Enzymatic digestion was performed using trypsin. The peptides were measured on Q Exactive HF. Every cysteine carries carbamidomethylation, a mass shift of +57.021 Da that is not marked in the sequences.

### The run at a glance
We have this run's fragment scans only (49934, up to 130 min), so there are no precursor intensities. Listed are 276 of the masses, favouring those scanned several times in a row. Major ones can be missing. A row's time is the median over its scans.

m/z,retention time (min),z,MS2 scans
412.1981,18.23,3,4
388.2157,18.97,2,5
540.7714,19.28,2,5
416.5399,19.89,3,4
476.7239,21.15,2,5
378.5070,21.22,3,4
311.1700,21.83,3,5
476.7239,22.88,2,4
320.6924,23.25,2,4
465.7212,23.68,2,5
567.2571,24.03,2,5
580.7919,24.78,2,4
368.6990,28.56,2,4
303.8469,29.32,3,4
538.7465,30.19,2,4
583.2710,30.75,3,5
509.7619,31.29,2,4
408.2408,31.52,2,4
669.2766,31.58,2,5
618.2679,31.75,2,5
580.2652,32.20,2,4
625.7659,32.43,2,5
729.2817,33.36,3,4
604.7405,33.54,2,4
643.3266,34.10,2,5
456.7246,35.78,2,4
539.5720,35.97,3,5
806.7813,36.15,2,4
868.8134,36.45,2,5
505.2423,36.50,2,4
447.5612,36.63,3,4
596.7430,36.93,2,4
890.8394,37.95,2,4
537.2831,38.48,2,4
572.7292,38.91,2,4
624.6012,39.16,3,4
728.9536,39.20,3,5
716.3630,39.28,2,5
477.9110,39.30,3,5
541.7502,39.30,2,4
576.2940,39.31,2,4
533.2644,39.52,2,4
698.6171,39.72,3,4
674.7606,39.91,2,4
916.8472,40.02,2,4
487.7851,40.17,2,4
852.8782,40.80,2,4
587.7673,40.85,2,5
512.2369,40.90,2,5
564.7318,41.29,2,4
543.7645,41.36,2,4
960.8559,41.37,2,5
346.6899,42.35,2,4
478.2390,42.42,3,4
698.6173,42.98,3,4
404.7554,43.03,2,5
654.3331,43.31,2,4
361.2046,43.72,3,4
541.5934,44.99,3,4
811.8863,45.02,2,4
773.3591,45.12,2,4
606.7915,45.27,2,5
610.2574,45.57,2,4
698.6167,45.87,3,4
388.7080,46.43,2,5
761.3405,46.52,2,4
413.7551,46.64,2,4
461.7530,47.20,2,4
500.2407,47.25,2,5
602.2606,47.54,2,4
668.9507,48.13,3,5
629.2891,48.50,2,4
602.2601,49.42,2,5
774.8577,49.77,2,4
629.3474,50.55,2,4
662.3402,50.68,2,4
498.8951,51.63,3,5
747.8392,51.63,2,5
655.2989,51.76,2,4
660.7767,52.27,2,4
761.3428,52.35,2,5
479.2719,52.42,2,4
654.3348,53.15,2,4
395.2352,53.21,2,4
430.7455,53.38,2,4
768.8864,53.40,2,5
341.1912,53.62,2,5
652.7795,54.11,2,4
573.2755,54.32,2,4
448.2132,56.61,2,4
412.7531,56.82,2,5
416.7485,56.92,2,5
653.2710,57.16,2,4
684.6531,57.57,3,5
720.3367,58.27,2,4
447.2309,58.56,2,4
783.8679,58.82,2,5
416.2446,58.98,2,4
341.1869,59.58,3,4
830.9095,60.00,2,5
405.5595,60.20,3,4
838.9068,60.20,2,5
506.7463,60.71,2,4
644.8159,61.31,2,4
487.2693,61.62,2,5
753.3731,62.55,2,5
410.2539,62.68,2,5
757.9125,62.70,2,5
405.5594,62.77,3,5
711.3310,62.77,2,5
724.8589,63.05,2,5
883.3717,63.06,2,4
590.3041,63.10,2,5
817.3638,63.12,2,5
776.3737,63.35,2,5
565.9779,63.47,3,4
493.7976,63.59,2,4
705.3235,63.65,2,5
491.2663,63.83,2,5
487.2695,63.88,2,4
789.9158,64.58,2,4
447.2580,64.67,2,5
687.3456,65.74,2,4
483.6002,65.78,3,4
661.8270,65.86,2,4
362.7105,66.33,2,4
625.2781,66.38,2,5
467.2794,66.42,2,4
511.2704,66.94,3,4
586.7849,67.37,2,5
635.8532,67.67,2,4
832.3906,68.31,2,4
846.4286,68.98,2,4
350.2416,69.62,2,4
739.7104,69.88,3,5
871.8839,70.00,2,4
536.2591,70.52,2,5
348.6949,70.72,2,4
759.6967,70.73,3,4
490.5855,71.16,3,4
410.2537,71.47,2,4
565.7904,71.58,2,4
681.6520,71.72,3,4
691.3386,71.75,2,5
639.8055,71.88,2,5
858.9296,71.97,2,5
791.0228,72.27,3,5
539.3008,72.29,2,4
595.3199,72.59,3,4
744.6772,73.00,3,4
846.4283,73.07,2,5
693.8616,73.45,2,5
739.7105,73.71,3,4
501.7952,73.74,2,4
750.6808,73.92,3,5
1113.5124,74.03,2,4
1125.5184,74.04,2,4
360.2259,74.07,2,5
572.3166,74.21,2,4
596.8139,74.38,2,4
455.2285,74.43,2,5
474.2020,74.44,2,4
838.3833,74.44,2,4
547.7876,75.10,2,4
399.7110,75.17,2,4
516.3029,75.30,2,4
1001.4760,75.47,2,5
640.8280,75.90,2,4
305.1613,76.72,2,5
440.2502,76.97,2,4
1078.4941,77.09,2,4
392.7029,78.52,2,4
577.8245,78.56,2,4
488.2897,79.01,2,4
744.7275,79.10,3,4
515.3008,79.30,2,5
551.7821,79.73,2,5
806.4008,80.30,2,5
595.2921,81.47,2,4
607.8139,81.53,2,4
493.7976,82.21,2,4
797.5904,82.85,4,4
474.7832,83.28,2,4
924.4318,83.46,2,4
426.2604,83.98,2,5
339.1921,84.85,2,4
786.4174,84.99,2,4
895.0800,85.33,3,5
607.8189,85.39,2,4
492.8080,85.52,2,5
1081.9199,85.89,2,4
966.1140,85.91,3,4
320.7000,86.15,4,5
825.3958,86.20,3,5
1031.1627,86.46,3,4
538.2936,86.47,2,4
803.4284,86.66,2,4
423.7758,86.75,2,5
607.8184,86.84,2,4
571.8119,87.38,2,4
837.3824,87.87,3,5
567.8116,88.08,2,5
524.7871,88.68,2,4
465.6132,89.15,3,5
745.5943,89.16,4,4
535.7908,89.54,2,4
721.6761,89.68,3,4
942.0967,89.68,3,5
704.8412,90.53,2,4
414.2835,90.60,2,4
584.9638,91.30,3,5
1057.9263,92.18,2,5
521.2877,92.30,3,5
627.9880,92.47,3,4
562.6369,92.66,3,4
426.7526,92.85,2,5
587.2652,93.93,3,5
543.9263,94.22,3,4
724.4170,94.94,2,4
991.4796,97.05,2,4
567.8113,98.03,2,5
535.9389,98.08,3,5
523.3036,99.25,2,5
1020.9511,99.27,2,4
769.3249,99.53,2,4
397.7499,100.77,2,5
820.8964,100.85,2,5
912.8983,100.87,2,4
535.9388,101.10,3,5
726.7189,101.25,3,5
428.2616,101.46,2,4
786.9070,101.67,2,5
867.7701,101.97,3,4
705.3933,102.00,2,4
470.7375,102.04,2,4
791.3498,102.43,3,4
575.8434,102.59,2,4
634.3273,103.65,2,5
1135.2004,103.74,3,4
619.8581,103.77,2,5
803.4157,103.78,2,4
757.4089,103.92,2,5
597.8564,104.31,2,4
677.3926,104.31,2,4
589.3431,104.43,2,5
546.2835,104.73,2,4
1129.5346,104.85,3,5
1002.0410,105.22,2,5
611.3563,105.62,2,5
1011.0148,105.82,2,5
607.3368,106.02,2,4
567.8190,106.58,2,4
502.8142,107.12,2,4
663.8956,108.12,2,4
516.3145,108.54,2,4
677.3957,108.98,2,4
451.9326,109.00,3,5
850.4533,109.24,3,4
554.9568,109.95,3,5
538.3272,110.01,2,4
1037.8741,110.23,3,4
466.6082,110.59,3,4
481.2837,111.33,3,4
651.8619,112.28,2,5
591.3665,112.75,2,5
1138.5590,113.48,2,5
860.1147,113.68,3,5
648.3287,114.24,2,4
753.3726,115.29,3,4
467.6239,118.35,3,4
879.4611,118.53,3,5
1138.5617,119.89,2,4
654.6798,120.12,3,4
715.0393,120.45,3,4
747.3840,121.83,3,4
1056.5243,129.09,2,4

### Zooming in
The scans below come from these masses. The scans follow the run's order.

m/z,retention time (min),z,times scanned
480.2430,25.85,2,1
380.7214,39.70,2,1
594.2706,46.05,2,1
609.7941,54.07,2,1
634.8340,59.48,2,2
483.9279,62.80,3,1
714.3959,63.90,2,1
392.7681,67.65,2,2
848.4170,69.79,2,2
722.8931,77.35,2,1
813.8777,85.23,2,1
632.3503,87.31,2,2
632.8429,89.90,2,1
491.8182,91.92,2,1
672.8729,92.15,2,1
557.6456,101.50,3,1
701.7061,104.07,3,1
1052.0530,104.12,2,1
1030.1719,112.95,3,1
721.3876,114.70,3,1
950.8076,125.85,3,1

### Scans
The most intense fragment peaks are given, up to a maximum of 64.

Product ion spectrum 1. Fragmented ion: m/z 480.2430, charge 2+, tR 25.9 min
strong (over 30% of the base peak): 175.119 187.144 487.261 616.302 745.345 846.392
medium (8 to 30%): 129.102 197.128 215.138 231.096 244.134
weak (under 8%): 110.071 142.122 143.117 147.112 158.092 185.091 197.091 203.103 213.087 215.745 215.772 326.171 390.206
ID: ITEEPASGR
How sure: 99%
Ions assigned: 175.119 y1 +R | 390.206 y4 +ASG | 487.261 y5 +P | 244.134 y5 2+ | 616.302 y6 +E | 745.345 y7 +E | 846.392 y8 +T | 215.138 b2 +IT | 158.092 y1-NH3 | 197.128 b2-H2O | 326.171 b3-H2O | 187.144 a2 | 203.103 int TE-CO | 213.087 int TE-H2O | 231.096 int TE

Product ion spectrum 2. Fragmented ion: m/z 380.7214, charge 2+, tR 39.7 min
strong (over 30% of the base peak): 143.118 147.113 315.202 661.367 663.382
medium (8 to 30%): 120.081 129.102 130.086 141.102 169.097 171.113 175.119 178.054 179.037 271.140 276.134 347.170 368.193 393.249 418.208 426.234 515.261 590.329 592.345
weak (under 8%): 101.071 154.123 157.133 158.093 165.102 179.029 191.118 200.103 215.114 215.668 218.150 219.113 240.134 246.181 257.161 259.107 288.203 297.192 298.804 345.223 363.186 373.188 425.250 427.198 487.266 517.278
ID: PAAQFVK
How sure: 99%
Ions assigned: 147.113 y1 +K | 246.181 y2 +V | 393.249 y3 +F | 592.345 y5 +AQ | 663.382 y6 +A | 169.097 b2 +PA | 240.134 b3 +A | 368.193 b4 +Q | 515.261 b5 +F | 129.102 y1-H2O | 130.086 y1-NH3 | 141.102 a2 | 487.266 a5 | 271.140 int AAQ | 347.170 int AQF | 418.208 int AAQF | 101.071 immonium Q | 120.081 immonium F

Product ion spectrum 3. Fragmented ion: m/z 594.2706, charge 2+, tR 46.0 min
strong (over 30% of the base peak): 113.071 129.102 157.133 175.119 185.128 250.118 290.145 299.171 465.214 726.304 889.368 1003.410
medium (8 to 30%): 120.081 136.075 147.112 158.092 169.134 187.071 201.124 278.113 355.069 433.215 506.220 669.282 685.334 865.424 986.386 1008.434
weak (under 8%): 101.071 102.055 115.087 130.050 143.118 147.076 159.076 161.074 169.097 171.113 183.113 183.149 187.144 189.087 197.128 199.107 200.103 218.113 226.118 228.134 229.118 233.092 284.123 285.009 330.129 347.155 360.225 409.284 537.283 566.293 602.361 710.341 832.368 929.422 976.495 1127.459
ID: AINYGYTDDR
How sure: 99%
Ions assigned: 175.119 y1 +R | 290.145 y2 +D | 506.220 y4 +TD | 669.282 y5 +Y | 726.304 y6 +G | 889.368 y7 +Y | 1003.410 y8 +N | 185.128 b2 +AI | 299.171 b3 +N | 158.092 y1-NH3 | 986.386 y8-NH3 | 157.133 a2 | 228.134 int IN | 250.118 int NY-CO | 278.113 int NY | 136.075 immonium Y

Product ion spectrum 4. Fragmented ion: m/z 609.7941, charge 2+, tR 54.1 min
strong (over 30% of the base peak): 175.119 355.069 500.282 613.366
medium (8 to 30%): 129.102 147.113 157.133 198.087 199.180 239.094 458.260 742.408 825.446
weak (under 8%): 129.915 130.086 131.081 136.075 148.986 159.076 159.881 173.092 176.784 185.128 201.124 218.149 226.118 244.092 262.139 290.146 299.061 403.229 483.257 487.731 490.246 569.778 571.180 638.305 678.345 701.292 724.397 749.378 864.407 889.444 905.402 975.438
ID: GTGNM(ox)ELPLDR
How sure: 99%
Ions assigned: 175.119 y1 +R | 290.146 y2 +D | 403.229 y3 +L | 500.282 y4 +P | 613.366 y5 +L | 742.408 y6 +E | 889.444 y7 +M(ox) | 159.076 b2 +GT | 483.257 y4-NH3 | 724.397 y6-H2O | 825.446 y7-CH4SO | 198.087 b3-H2O | 701.292 b7-H2O | 131.081 a2

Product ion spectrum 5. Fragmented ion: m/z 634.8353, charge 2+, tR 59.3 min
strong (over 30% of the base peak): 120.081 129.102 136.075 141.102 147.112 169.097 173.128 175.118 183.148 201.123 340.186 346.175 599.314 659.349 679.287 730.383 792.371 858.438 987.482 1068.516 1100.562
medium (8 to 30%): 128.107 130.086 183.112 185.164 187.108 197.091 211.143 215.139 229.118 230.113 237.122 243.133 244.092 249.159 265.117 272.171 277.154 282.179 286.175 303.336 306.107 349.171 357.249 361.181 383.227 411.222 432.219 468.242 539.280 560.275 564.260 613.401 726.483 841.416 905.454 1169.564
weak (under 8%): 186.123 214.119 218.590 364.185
ID: APLEQAVQAADR
How sure: 99%
Ions assigned: 175.118 y1 +R | 361.181 y3 +AD | 432.219 y4 +A | 560.275 y5 +Q | 659.349 y6 +V | 730.383 y7 +A | 858.438 y8 +Q | 987.482 y9 +E | 1100.562 y10 +L | 599.314 y11 2+ +P | 169.097 b2 +AP | 282.179 b3 +L | 411.222 b4 +E | 539.280 b5 +Q | 841.416 y8-NH3 | 141.102 a2 | 383.227 a4 | 183.148 int PL-CO | 211.143 int PL | 215.139 int LE-CO | 243.133 int LE | 340.186 int PLE | 468.242 int PLEQ

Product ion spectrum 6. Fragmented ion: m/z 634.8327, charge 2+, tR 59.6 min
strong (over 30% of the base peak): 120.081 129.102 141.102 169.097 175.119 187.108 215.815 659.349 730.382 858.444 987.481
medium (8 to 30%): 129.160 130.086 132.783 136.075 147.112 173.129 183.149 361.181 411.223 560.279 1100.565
The same precursor as scan 5 and at about the same time. Shared peaks include that scan's y1, y3, y5, y6, y7, y8, y9 and y10.
ID: APLEQAVQAADR
How sure: 99%
Ions assigned: 175.119 y1 +R | 361.181 y3 +AD | 560.279 y5 +QA | 659.349 y6 +V | 730.382 y7 +A | 858.444 y8 +Q | 987.481 y9 +E | 1100.565 y10 +L | 169.097 b2 +AP | 411.223 b4 +LE | 141.102 a2

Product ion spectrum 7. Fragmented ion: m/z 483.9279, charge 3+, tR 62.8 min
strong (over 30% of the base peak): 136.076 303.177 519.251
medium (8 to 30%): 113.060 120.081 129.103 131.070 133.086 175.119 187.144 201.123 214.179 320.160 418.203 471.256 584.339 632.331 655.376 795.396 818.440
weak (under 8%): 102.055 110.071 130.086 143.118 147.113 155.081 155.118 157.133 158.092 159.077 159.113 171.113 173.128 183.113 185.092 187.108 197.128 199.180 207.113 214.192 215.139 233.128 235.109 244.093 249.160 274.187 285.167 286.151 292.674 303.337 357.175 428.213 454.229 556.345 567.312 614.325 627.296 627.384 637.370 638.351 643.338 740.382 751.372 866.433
ID: KVDQLAYLTN(deam)QR
How sure: 99%
Ions assigned: 175.119 y1 +R | 303.177 y2 +Q | 418.203 y3 +N(deam) | 519.251 y4 +T | 632.331 y5 +L | 795.396 y6 +Y | 866.433 y7 +A | 471.256 b4 | 584.339 b5 +L | 292.674 b5 2+ | 655.376 b6 +A | 818.440 b7 +Y | 158.092 y1-NH3 | 285.167 y2-H2O | 286.151 y2-NH3 | 614.325 y5-H2O | 454.229 b4-NH3 | 567.312 b5-NH3 | 637.370 b6-H2O | 638.351 b6-NH3 | 556.345 a5 | 627.384 a6 | 187.144 int LT-CO | 197.128 int LT-H2O | 207.113 int AY-CO | 215.139 int LT | 235.109 int AY | 244.093 int DQ | 357.175 int DQL | 428.213 int DQLA | 136.076 immonium Y

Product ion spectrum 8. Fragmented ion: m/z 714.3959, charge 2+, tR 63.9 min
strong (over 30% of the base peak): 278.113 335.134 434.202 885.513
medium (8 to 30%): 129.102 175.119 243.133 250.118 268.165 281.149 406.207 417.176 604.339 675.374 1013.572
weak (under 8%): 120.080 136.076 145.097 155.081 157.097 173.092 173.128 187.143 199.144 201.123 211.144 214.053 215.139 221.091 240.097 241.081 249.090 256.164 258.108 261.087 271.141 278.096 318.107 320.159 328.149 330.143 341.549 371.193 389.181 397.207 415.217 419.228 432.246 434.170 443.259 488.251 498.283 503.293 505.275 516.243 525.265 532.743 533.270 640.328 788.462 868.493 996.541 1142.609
ID: ATLEQPLATQTVR
How sure: 99%
Ions assigned: 175.119 y1 +R | 503.293 y4 +QTV | 604.339 y5 +T | 675.374 y6 +A | 788.462 y7 +L | 885.513 y8 +P | 443.259 y8 2+ | 1013.572 y9 +Q | 1142.609 y10 +E | 173.092 b2 +AT | 415.217 b4 +LE | 640.328 b6 +QP | 868.493 y8-NH3 | 996.541 y9-NH3 | 498.283 y9-H2O 2+ | 155.081 b2-H2O | 268.165 b3-H2O | 397.207 b4-H2O | 525.265 b5-H2O | 145.097 a2 | 371.193 int LEQ

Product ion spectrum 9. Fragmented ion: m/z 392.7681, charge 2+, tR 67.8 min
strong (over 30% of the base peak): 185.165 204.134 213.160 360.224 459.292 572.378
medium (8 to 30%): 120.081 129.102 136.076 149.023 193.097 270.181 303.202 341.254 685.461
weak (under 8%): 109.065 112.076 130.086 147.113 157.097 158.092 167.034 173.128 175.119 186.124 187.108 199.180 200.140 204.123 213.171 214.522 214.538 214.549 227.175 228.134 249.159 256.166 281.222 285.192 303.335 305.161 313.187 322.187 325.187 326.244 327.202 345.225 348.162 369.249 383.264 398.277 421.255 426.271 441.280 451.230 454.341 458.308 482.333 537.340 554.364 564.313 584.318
ID: VLLVGVGK
How sure: 99%
Ions assigned: 147.113 y1 +K | 204.134 y2 +G | 303.202 y3 +V | 360.224 y4 +G | 459.292 y5 +V | 572.378 y6 +L | 685.461 y7 +L | 213.160 b2 +VL | 326.244 b3 +L | 482.333 b5 +VG | 129.102 y1-H2O | 130.086 y1-NH3 | 186.124 y2-H2O | 187.108 y2-NH3 | 285.192 y3-H2O | 185.165 a2 | 454.341 a5 | 157.097 int VG | 199.180 int LL-CO | 227.175 int LL | 256.166 int VGV | 270.181 int LVG | 313.187 int VGVG | 369.249 int LVGV | 383.264 int LLVG

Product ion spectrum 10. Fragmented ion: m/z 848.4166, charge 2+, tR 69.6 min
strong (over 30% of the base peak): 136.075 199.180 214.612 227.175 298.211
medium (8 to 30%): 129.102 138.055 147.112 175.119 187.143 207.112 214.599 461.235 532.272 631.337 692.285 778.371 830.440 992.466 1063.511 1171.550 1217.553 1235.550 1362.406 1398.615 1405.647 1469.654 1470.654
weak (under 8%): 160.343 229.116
ID: IIAYGDADVM(ox)VAGGAEK
How sure: 99%
Ions assigned: 147.112 y1 +K | 461.235 y5 | 532.272 y6 +A | 631.337 y7 +V | 778.371 y8 +M(ox) | 992.466 y10 +DV | 1063.511 y11 +A | 1235.550 y13 +GD | 1398.615 y14 +Y | 1469.654 y15 +A | 227.175 b2 +II | 298.211 b3 +A | 129.102 y1-H2O | 1171.550 y13-CH4SO | 1217.553 y13-H2O | 1405.647 y15-CH4SO | 199.180 a2 | 136.075 immonium Y | 1470.654 y15 isotope

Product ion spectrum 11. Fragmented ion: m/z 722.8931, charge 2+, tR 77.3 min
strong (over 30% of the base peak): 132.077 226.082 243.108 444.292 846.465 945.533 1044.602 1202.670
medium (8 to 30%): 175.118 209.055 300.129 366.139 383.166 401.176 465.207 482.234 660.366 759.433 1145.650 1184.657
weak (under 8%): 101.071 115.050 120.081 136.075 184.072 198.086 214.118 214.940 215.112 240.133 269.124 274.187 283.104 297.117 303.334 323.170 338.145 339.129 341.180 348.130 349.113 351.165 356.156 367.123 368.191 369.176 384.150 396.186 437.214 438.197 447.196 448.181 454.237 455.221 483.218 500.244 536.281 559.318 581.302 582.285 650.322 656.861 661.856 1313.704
ID: NQGTVVSVTDGIVR
How sure: 99%
Ions assigned: 175.118 y1 +R | 274.187 y2 +V | 444.292 y4 +GI | 559.318 y5 +D | 660.366 y6 +T | 759.433 y7 +V | 846.465 y8 +S | 945.533 y9 +V | 1044.602 y10 +V | 1145.650 y11 +T | 1202.670 y12 +G | 243.108 b2 +NQ | 300.129 b3 +G | 401.176 b4 +T | 500.244 b5 +V | 1184.657 y12-H2O | 1313.704 y13-NH3 | 656.861 y13-H2O 2+ | 226.082 b2-NH3 | 283.104 b3-NH3 | 383.166 b4-H2O | 384.150 b4-NH3 | 482.234 b5-H2O | 483.218 b5-NH3 | 581.302 b6-H2O | 582.285 b6-NH3 | 215.112 a2 | 101.071 immonium Q

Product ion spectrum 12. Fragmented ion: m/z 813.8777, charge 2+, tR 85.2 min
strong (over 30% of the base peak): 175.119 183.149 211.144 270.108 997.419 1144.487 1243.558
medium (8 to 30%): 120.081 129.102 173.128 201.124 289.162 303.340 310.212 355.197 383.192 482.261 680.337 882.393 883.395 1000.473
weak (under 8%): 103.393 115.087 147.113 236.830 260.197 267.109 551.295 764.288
ID: GDPIVFDSDEYVNR picked at isotope +1
How sure: 99%
Ions assigned: 175.119 y1 +R | 289.162 y2 +N | 551.295 y4 +YV | 680.337 y5 +E | 882.393 y7 +SD | 997.419 y8 +D | 1144.487 y9 +F | 1243.558 y10 +V | 270.108 b3 +GDP | 383.192 b4 +I | 482.261 b5 +V | 355.197 a4 | 183.149 int PI-CO | 211.144 int PI | 310.212 int PIV | 120.081 immonium F | 883.395 y7 isotope

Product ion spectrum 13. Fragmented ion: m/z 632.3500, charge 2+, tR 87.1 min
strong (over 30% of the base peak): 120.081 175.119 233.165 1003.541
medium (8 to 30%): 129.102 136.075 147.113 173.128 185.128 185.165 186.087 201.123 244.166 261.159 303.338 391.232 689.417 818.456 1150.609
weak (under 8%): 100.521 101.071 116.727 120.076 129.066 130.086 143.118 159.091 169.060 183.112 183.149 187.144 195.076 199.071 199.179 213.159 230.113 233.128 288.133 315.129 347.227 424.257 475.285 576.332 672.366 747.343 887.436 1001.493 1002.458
ID: LFGQELTQSIK
How sure: 99%
Ions assigned: 147.113 y1 +K | 347.227 y3 +SI | 475.285 y4 +Q | 576.332 y5 +T | 689.417 y6 +L | 818.456 y7 +E | 1003.541 y9 +GQ | 1150.609 y10 +F | 261.159 b2 +LF | 129.102 y1-H2O | 130.086 y1-NH3 | 233.165 a2 | 173.128 int SI-CO | 183.112 int SI-H2O | 186.087 int GQ | 201.123 int SI | 230.113 int TQ | 315.129 int GQE | 101.071 immonium Q | 120.081 immonium F

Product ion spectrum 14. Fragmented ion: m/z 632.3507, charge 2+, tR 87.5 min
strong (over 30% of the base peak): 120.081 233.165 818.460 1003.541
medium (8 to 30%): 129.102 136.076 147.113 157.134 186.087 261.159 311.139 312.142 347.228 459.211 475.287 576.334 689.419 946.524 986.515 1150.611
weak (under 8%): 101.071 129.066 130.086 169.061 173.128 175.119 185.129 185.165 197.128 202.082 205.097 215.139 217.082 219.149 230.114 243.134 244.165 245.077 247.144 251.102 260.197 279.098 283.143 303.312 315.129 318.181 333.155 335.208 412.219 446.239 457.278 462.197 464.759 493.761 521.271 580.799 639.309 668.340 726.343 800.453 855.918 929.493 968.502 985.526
The same precursor as scan 13 and at about the same time. Shared peaks include that scan's y1, y3, y4, y5, y6, y7, y9 and y10.
ID: LFGQELTQSIK
How sure: 99%
Ions assigned: 147.113 y1 +K | 260.197 y2 +I | 347.228 y3 +S | 475.287 y4 +Q | 576.334 y5 +T | 689.419 y6 +L | 818.460 y7 +E | 946.524 y8 +Q | 1003.541 y9 +G | 1150.611 y10 +F | 261.159 b2 +LF | 318.181 b3 +G | 446.239 b4 +Q | 129.102 y1-H2O | 130.086 y1-NH3 | 457.278 y4-H2O | 800.453 y7-H2O | 929.493 y8-NH3 | 464.759 y8-H2O 2+ | 985.526 y9-H2O | 986.515 y9-NH3 | 493.761 y9-NH3 2+ | 233.165 a2 | 186.087 int GQ | 197.128 int LT-H2O | 205.097 int FG | 215.139 int LT | 230.114 int TQ | 243.134 int EL | 315.129 int GQE | 333.155 int FGQ | 462.197 int FGQE | 101.071 immonium Q | 120.081 immonium F

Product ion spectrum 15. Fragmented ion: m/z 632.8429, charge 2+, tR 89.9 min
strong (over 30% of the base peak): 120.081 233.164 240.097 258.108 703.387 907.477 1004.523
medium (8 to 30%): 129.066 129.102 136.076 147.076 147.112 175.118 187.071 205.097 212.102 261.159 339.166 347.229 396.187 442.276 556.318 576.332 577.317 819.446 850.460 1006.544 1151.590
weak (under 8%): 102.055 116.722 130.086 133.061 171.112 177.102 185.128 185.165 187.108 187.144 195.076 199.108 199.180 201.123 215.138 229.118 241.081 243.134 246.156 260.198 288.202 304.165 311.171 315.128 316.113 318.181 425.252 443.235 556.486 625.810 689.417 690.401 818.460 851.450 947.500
ID: LFGQ(deam)ELTQSIK
How sure: 50%
Also possible: LFGQELTQ(deam)SIK, 45%
These differ only in where the modification sits.
Ions assigned for the first candidate: 147.112 y1 +K | 260.198 y2 +I | 347.229 y3 +S | 576.332 y5 +TQ | 689.417 y6 +L | 818.460 y7 +E | 947.500 y8 +Q(deam) | 1004.523 y9 +G | 1151.590 y10 +F | 261.159 b2 +LF | 318.181 b3 +G | 129.102 y1-H2O | 130.086 y1-NH3 | 233.164 a2 | 177.102 int FG-CO | 187.071 int GQ(deam) | 187.144 int LT-CO | 201.123 int SI | 205.097 int FG | 215.138 int LT | 243.134 int EL | 316.113 int GQ(deam)E | 102.055 immonium E | 120.081 immonium F

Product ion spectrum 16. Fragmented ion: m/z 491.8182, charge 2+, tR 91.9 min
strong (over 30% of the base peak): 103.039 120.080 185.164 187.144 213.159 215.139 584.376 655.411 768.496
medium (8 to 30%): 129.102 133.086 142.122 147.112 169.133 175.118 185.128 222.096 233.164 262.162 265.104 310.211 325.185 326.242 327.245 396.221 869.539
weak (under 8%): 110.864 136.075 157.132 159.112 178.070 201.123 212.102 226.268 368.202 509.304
ID: LTIAPNLLK
How sure: 95%
Ions assigned: 147.112 y1 +K | 584.376 y5 | 655.411 y6 +A | 768.496 y7 +I | 869.539 y8 +T | 215.139 b2 +LT | 129.102 y1-H2O | 310.211 b3-H2O | 187.144 a2 | 157.132 int IA-CO | 185.128 int IA | 212.102 int PN | 325.185 int PNL | 396.221 int IAPN

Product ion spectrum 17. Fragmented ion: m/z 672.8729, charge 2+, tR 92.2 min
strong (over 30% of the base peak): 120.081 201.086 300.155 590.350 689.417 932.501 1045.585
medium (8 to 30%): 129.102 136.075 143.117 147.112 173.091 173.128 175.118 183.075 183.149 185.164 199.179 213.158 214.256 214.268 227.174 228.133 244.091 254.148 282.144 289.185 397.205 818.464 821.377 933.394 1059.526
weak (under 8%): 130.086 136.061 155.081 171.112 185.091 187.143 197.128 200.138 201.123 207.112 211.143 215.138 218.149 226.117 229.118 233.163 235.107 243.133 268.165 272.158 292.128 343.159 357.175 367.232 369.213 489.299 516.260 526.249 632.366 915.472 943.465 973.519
ID: EAVINEVTSLAAK
How sure: 99%
Ions assigned: 147.112 y1 +K | 218.149 y2 +A | 289.185 y3 +A | 489.299 y5 +SL | 590.350 y6 +T | 689.417 y7 +V | 818.464 y8 +E | 932.501 y9 +N | 1045.585 y10 +I | 201.086 b2 +EA | 300.155 b3 +V | 943.465 b9 | 129.102 y1-H2O | 130.086 y1-NH3 | 200.138 y2-H2O | 201.123 y2-NH3 | 915.472 y9-NH3 | 183.075 b2-H2O | 282.144 b3-H2O | 173.091 a2 | 272.158 a3 | 143.117 int AV-CO | 171.112 int AV | 185.164 int VI-CO | 213.158 int VI | 228.133 int IN | 229.118 int EV | 244.091 int NE | 343.159 int NEV | 357.175 int INE

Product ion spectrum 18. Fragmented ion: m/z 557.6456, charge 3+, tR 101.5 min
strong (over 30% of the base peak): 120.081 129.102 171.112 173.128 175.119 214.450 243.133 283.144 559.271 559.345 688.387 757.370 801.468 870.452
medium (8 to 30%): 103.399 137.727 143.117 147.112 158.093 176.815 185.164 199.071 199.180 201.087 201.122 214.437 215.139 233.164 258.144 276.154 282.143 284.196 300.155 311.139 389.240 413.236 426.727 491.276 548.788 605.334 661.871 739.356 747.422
ID: VKDTDPTILEAVLEK
How sure: 99%
Ions assigned: 147.112 y1 +K | 276.154 y2 +E | 389.240 y3 +L | 559.345 y5 +AV | 688.387 y6 +E | 801.468 y7 +L | 559.271 b5 | 757.370 b7 +PT | 870.452 b8 +I | 129.102 y1-H2O | 258.144 y2-H2O | 605.334 y11-H2O 2+ | 739.356 b7-H2O | 426.727 b8-H2O 2+ | 282.143 int EAV-H2O | 284.196 int AVL | 300.155 int EAV | 413.236 int LEAV

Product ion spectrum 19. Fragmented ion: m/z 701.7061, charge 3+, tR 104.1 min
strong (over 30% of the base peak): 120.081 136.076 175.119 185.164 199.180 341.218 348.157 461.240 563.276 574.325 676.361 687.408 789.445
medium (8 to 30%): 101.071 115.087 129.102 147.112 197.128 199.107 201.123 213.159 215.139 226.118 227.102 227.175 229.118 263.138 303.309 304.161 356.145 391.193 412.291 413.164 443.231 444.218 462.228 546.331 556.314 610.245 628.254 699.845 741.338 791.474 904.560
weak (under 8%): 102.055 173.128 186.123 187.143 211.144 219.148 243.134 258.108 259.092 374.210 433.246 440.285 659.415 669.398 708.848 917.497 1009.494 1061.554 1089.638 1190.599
ID: LISM(ox)LIPEEGSQILTASER
How sure: 99%
Ions assigned: 175.119 y1 +R | 304.161 y2 +E | 391.193 y3 +S | 462.228 y4 +A | 563.276 y5 +T | 676.361 y6 +L | 789.445 y7 +I | 917.497 y8 +Q | 1061.554 y10 +GS | 1190.599 y11 +E | 708.848 y13 2+ +PE | 227.175 b2 +LI | 461.240 b4 +SM(ox) | 574.325 b5 +L | 687.408 b6 +I | 444.218 y4-H2O | 699.845 y13-H2O 2+ | 443.231 b4-H2O | 556.314 b5-H2O | 669.398 b6-H2O | 199.180 a2 | 433.246 a4 | 546.331 a5 | 659.415 a6 | 173.128 int IS-CO | 187.143 int LT-CO | 197.128 int LT-H2O | 199.107 int PE-CO | 201.123 int IS | 211.144 int IP | 215.139 int LT | 227.102 int PE | 259.092 int EE | 348.157 int ISM(ox) | 356.145 int PEE | 374.210 int M(ox)LI | 413.164 int PEEG | 628.254 int PEEGSQ | 101.071 immonium Q | 102.055 immonium E

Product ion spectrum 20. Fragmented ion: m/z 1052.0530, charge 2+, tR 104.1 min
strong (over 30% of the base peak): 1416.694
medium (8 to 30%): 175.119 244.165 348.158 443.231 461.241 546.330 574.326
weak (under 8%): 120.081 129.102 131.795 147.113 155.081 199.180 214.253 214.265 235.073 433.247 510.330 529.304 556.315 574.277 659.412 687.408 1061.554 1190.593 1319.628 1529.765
Same neutral mass as scan 19, at another charge and at about the same time. The peaks in common include that scan's b4, b5, b6, y1, y10 and y11.
ID: LISM(ox)LIPEEGSQILTASER
How sure: 90%
Ions assigned: 175.119 y1 +R | 1061.554 y10 | 1190.593 y11 +E | 1319.628 y12 +E | 1416.694 y13 +P | 1529.765 y14 +I | 461.241 b4 | 574.326 b5 +L | 687.408 b6 +I | 443.231 b4-H2O | 510.330 b5-CH4SO | 556.315 b5-H2O | 199.180 a2 | 433.247 a4 | 546.330 a5 | 659.412 a6 | 235.073 int SM(ox) | 348.158 int ISM(ox)

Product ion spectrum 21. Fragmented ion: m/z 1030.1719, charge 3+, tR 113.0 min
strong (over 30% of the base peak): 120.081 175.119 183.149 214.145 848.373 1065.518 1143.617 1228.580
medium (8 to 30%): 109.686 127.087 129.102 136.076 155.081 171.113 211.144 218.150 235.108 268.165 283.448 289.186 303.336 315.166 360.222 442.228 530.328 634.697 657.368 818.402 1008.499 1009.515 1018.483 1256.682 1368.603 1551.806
ID: AVAGSAFDVVADQM(ox)TGPLIYGFSEDAVAAAK picked at isotope +1
How sure: 90%
Ions assigned: 218.150 y2 +AK | 289.186 y3 +A | 360.222 y4 +A | 530.328 y6 +AV | 1008.499 y10 | 1065.518 y11 +G | 1228.580 y12 +Y | 1551.806 y15 +PLI | 171.113 b2 +AV | 818.402 b9 | 129.102 y1-H2O | 127.087 int GP-CO | 155.081 int GP | 183.149 int PL-CO | 211.144 int PL | 235.108 int FS | 268.165 int GPL | 315.166 int VAGS | 120.081 immonium F | 136.076 immonium Y

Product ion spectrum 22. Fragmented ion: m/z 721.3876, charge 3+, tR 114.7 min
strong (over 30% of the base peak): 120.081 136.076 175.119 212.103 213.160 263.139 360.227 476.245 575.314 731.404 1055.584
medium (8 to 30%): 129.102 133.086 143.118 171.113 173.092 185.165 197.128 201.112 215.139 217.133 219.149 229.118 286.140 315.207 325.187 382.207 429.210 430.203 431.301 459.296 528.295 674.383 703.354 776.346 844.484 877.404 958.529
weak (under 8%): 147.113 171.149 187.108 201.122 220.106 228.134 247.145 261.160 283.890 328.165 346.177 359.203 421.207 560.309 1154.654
ID: VADYPFTTLVPNLGVVSVDR
How sure: 99%
Ions assigned: 175.119 y1 +R | 476.245 y4 +SVD | 575.314 y5 +V | 674.383 y6 +V | 731.404 y7 +G | 844.484 y8 +L | 958.529 y9 +N | 1055.584 y10 +P | 528.295 y10 2+ | 1154.654 y11 +V | 171.113 b2 +VA | 286.140 b3 +D | 877.404 b8-H2O | 143.118 a2 | 185.165 int LV-CO | 187.108 int VS | 197.128 int VP | 212.103 int PN | 213.160 int LV | 215.139 int TL | 228.134 int NL | 325.187 int PNL | 328.165 int PFT-H2O | 346.177 int PFT | 382.207 int PNLG | 560.309 int PFTTL | 120.081 immonium F | 136.076 immonium Y

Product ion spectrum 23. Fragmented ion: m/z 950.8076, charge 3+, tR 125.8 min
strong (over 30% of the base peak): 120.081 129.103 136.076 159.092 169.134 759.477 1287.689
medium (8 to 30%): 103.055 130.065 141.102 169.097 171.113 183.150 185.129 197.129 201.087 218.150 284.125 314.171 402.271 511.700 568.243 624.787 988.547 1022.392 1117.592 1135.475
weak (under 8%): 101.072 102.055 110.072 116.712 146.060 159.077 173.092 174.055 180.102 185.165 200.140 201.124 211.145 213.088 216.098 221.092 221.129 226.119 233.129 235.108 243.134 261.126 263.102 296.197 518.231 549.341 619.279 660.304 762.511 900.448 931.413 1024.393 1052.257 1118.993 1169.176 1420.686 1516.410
ID: LM(ox)QETCNEILAELGLENDPLFALAK picked at isotope +2
How sure: 99%
Ions assigned: 218.150 y2 +AK | 402.271 y4 +AL | 549.341 y5 +F | 759.477 y7 +PL | 988.547 y9 +ND | 1117.592 y10 +E | 1287.689 y12 +GL | 261.126 b2 +LM(ox) | 518.231 b4 +QE | 619.279 b5 +T | 1022.392 b8 +CNE | 1135.475 b9 +I | 129.103 y1-H2O | 200.140 y2-H2O | 201.124 y2-NH3 | 197.129 b2-CH4SO | 233.129 a2 | 314.171 int LAE | 101.072 immonium Q | 102.055 immonium E | 120.081 immonium F

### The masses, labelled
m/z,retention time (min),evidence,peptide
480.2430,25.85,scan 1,ITEEPASGR
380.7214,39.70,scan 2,PAAQFVK
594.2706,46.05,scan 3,AINYGYTDDR
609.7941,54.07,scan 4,GTGNM(ox)ELPLDR
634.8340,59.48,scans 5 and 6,APLEQAVQAADR
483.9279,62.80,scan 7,KVDQLAYLTN(deam)QR
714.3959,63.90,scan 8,ATLEQPLATQTVR
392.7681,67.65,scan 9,VLLVGVGK
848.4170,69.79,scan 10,IIAYGDADVM(ox)VAGGAEK
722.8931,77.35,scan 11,NQGTVVSVTDGIVR
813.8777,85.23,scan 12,GDPIVFDSDEYVNR picked at isotope +1
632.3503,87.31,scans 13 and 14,LFGQELTQSIK
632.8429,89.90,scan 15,LFGQ(deam)ELTQSIK (site uncertain)
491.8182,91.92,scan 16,LTIAPNLLK
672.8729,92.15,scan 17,EAVINEVTSLAAK
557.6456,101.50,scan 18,VKDTDPTILEAVLEK
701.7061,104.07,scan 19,LISM(ox)LIPEEGSQILTASER
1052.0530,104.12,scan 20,LISM(ox)LIPEEGSQILTASER
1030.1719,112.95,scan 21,AVAGSAFDVVADQM(ox)TGPLIYGFSEDAVAAAK picked at isotope +1
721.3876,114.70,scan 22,VADYPFTTLVPNLGVVSVDR
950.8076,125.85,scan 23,LM(ox)QETCNEILAELGLENDPLFALAK picked at isotope +2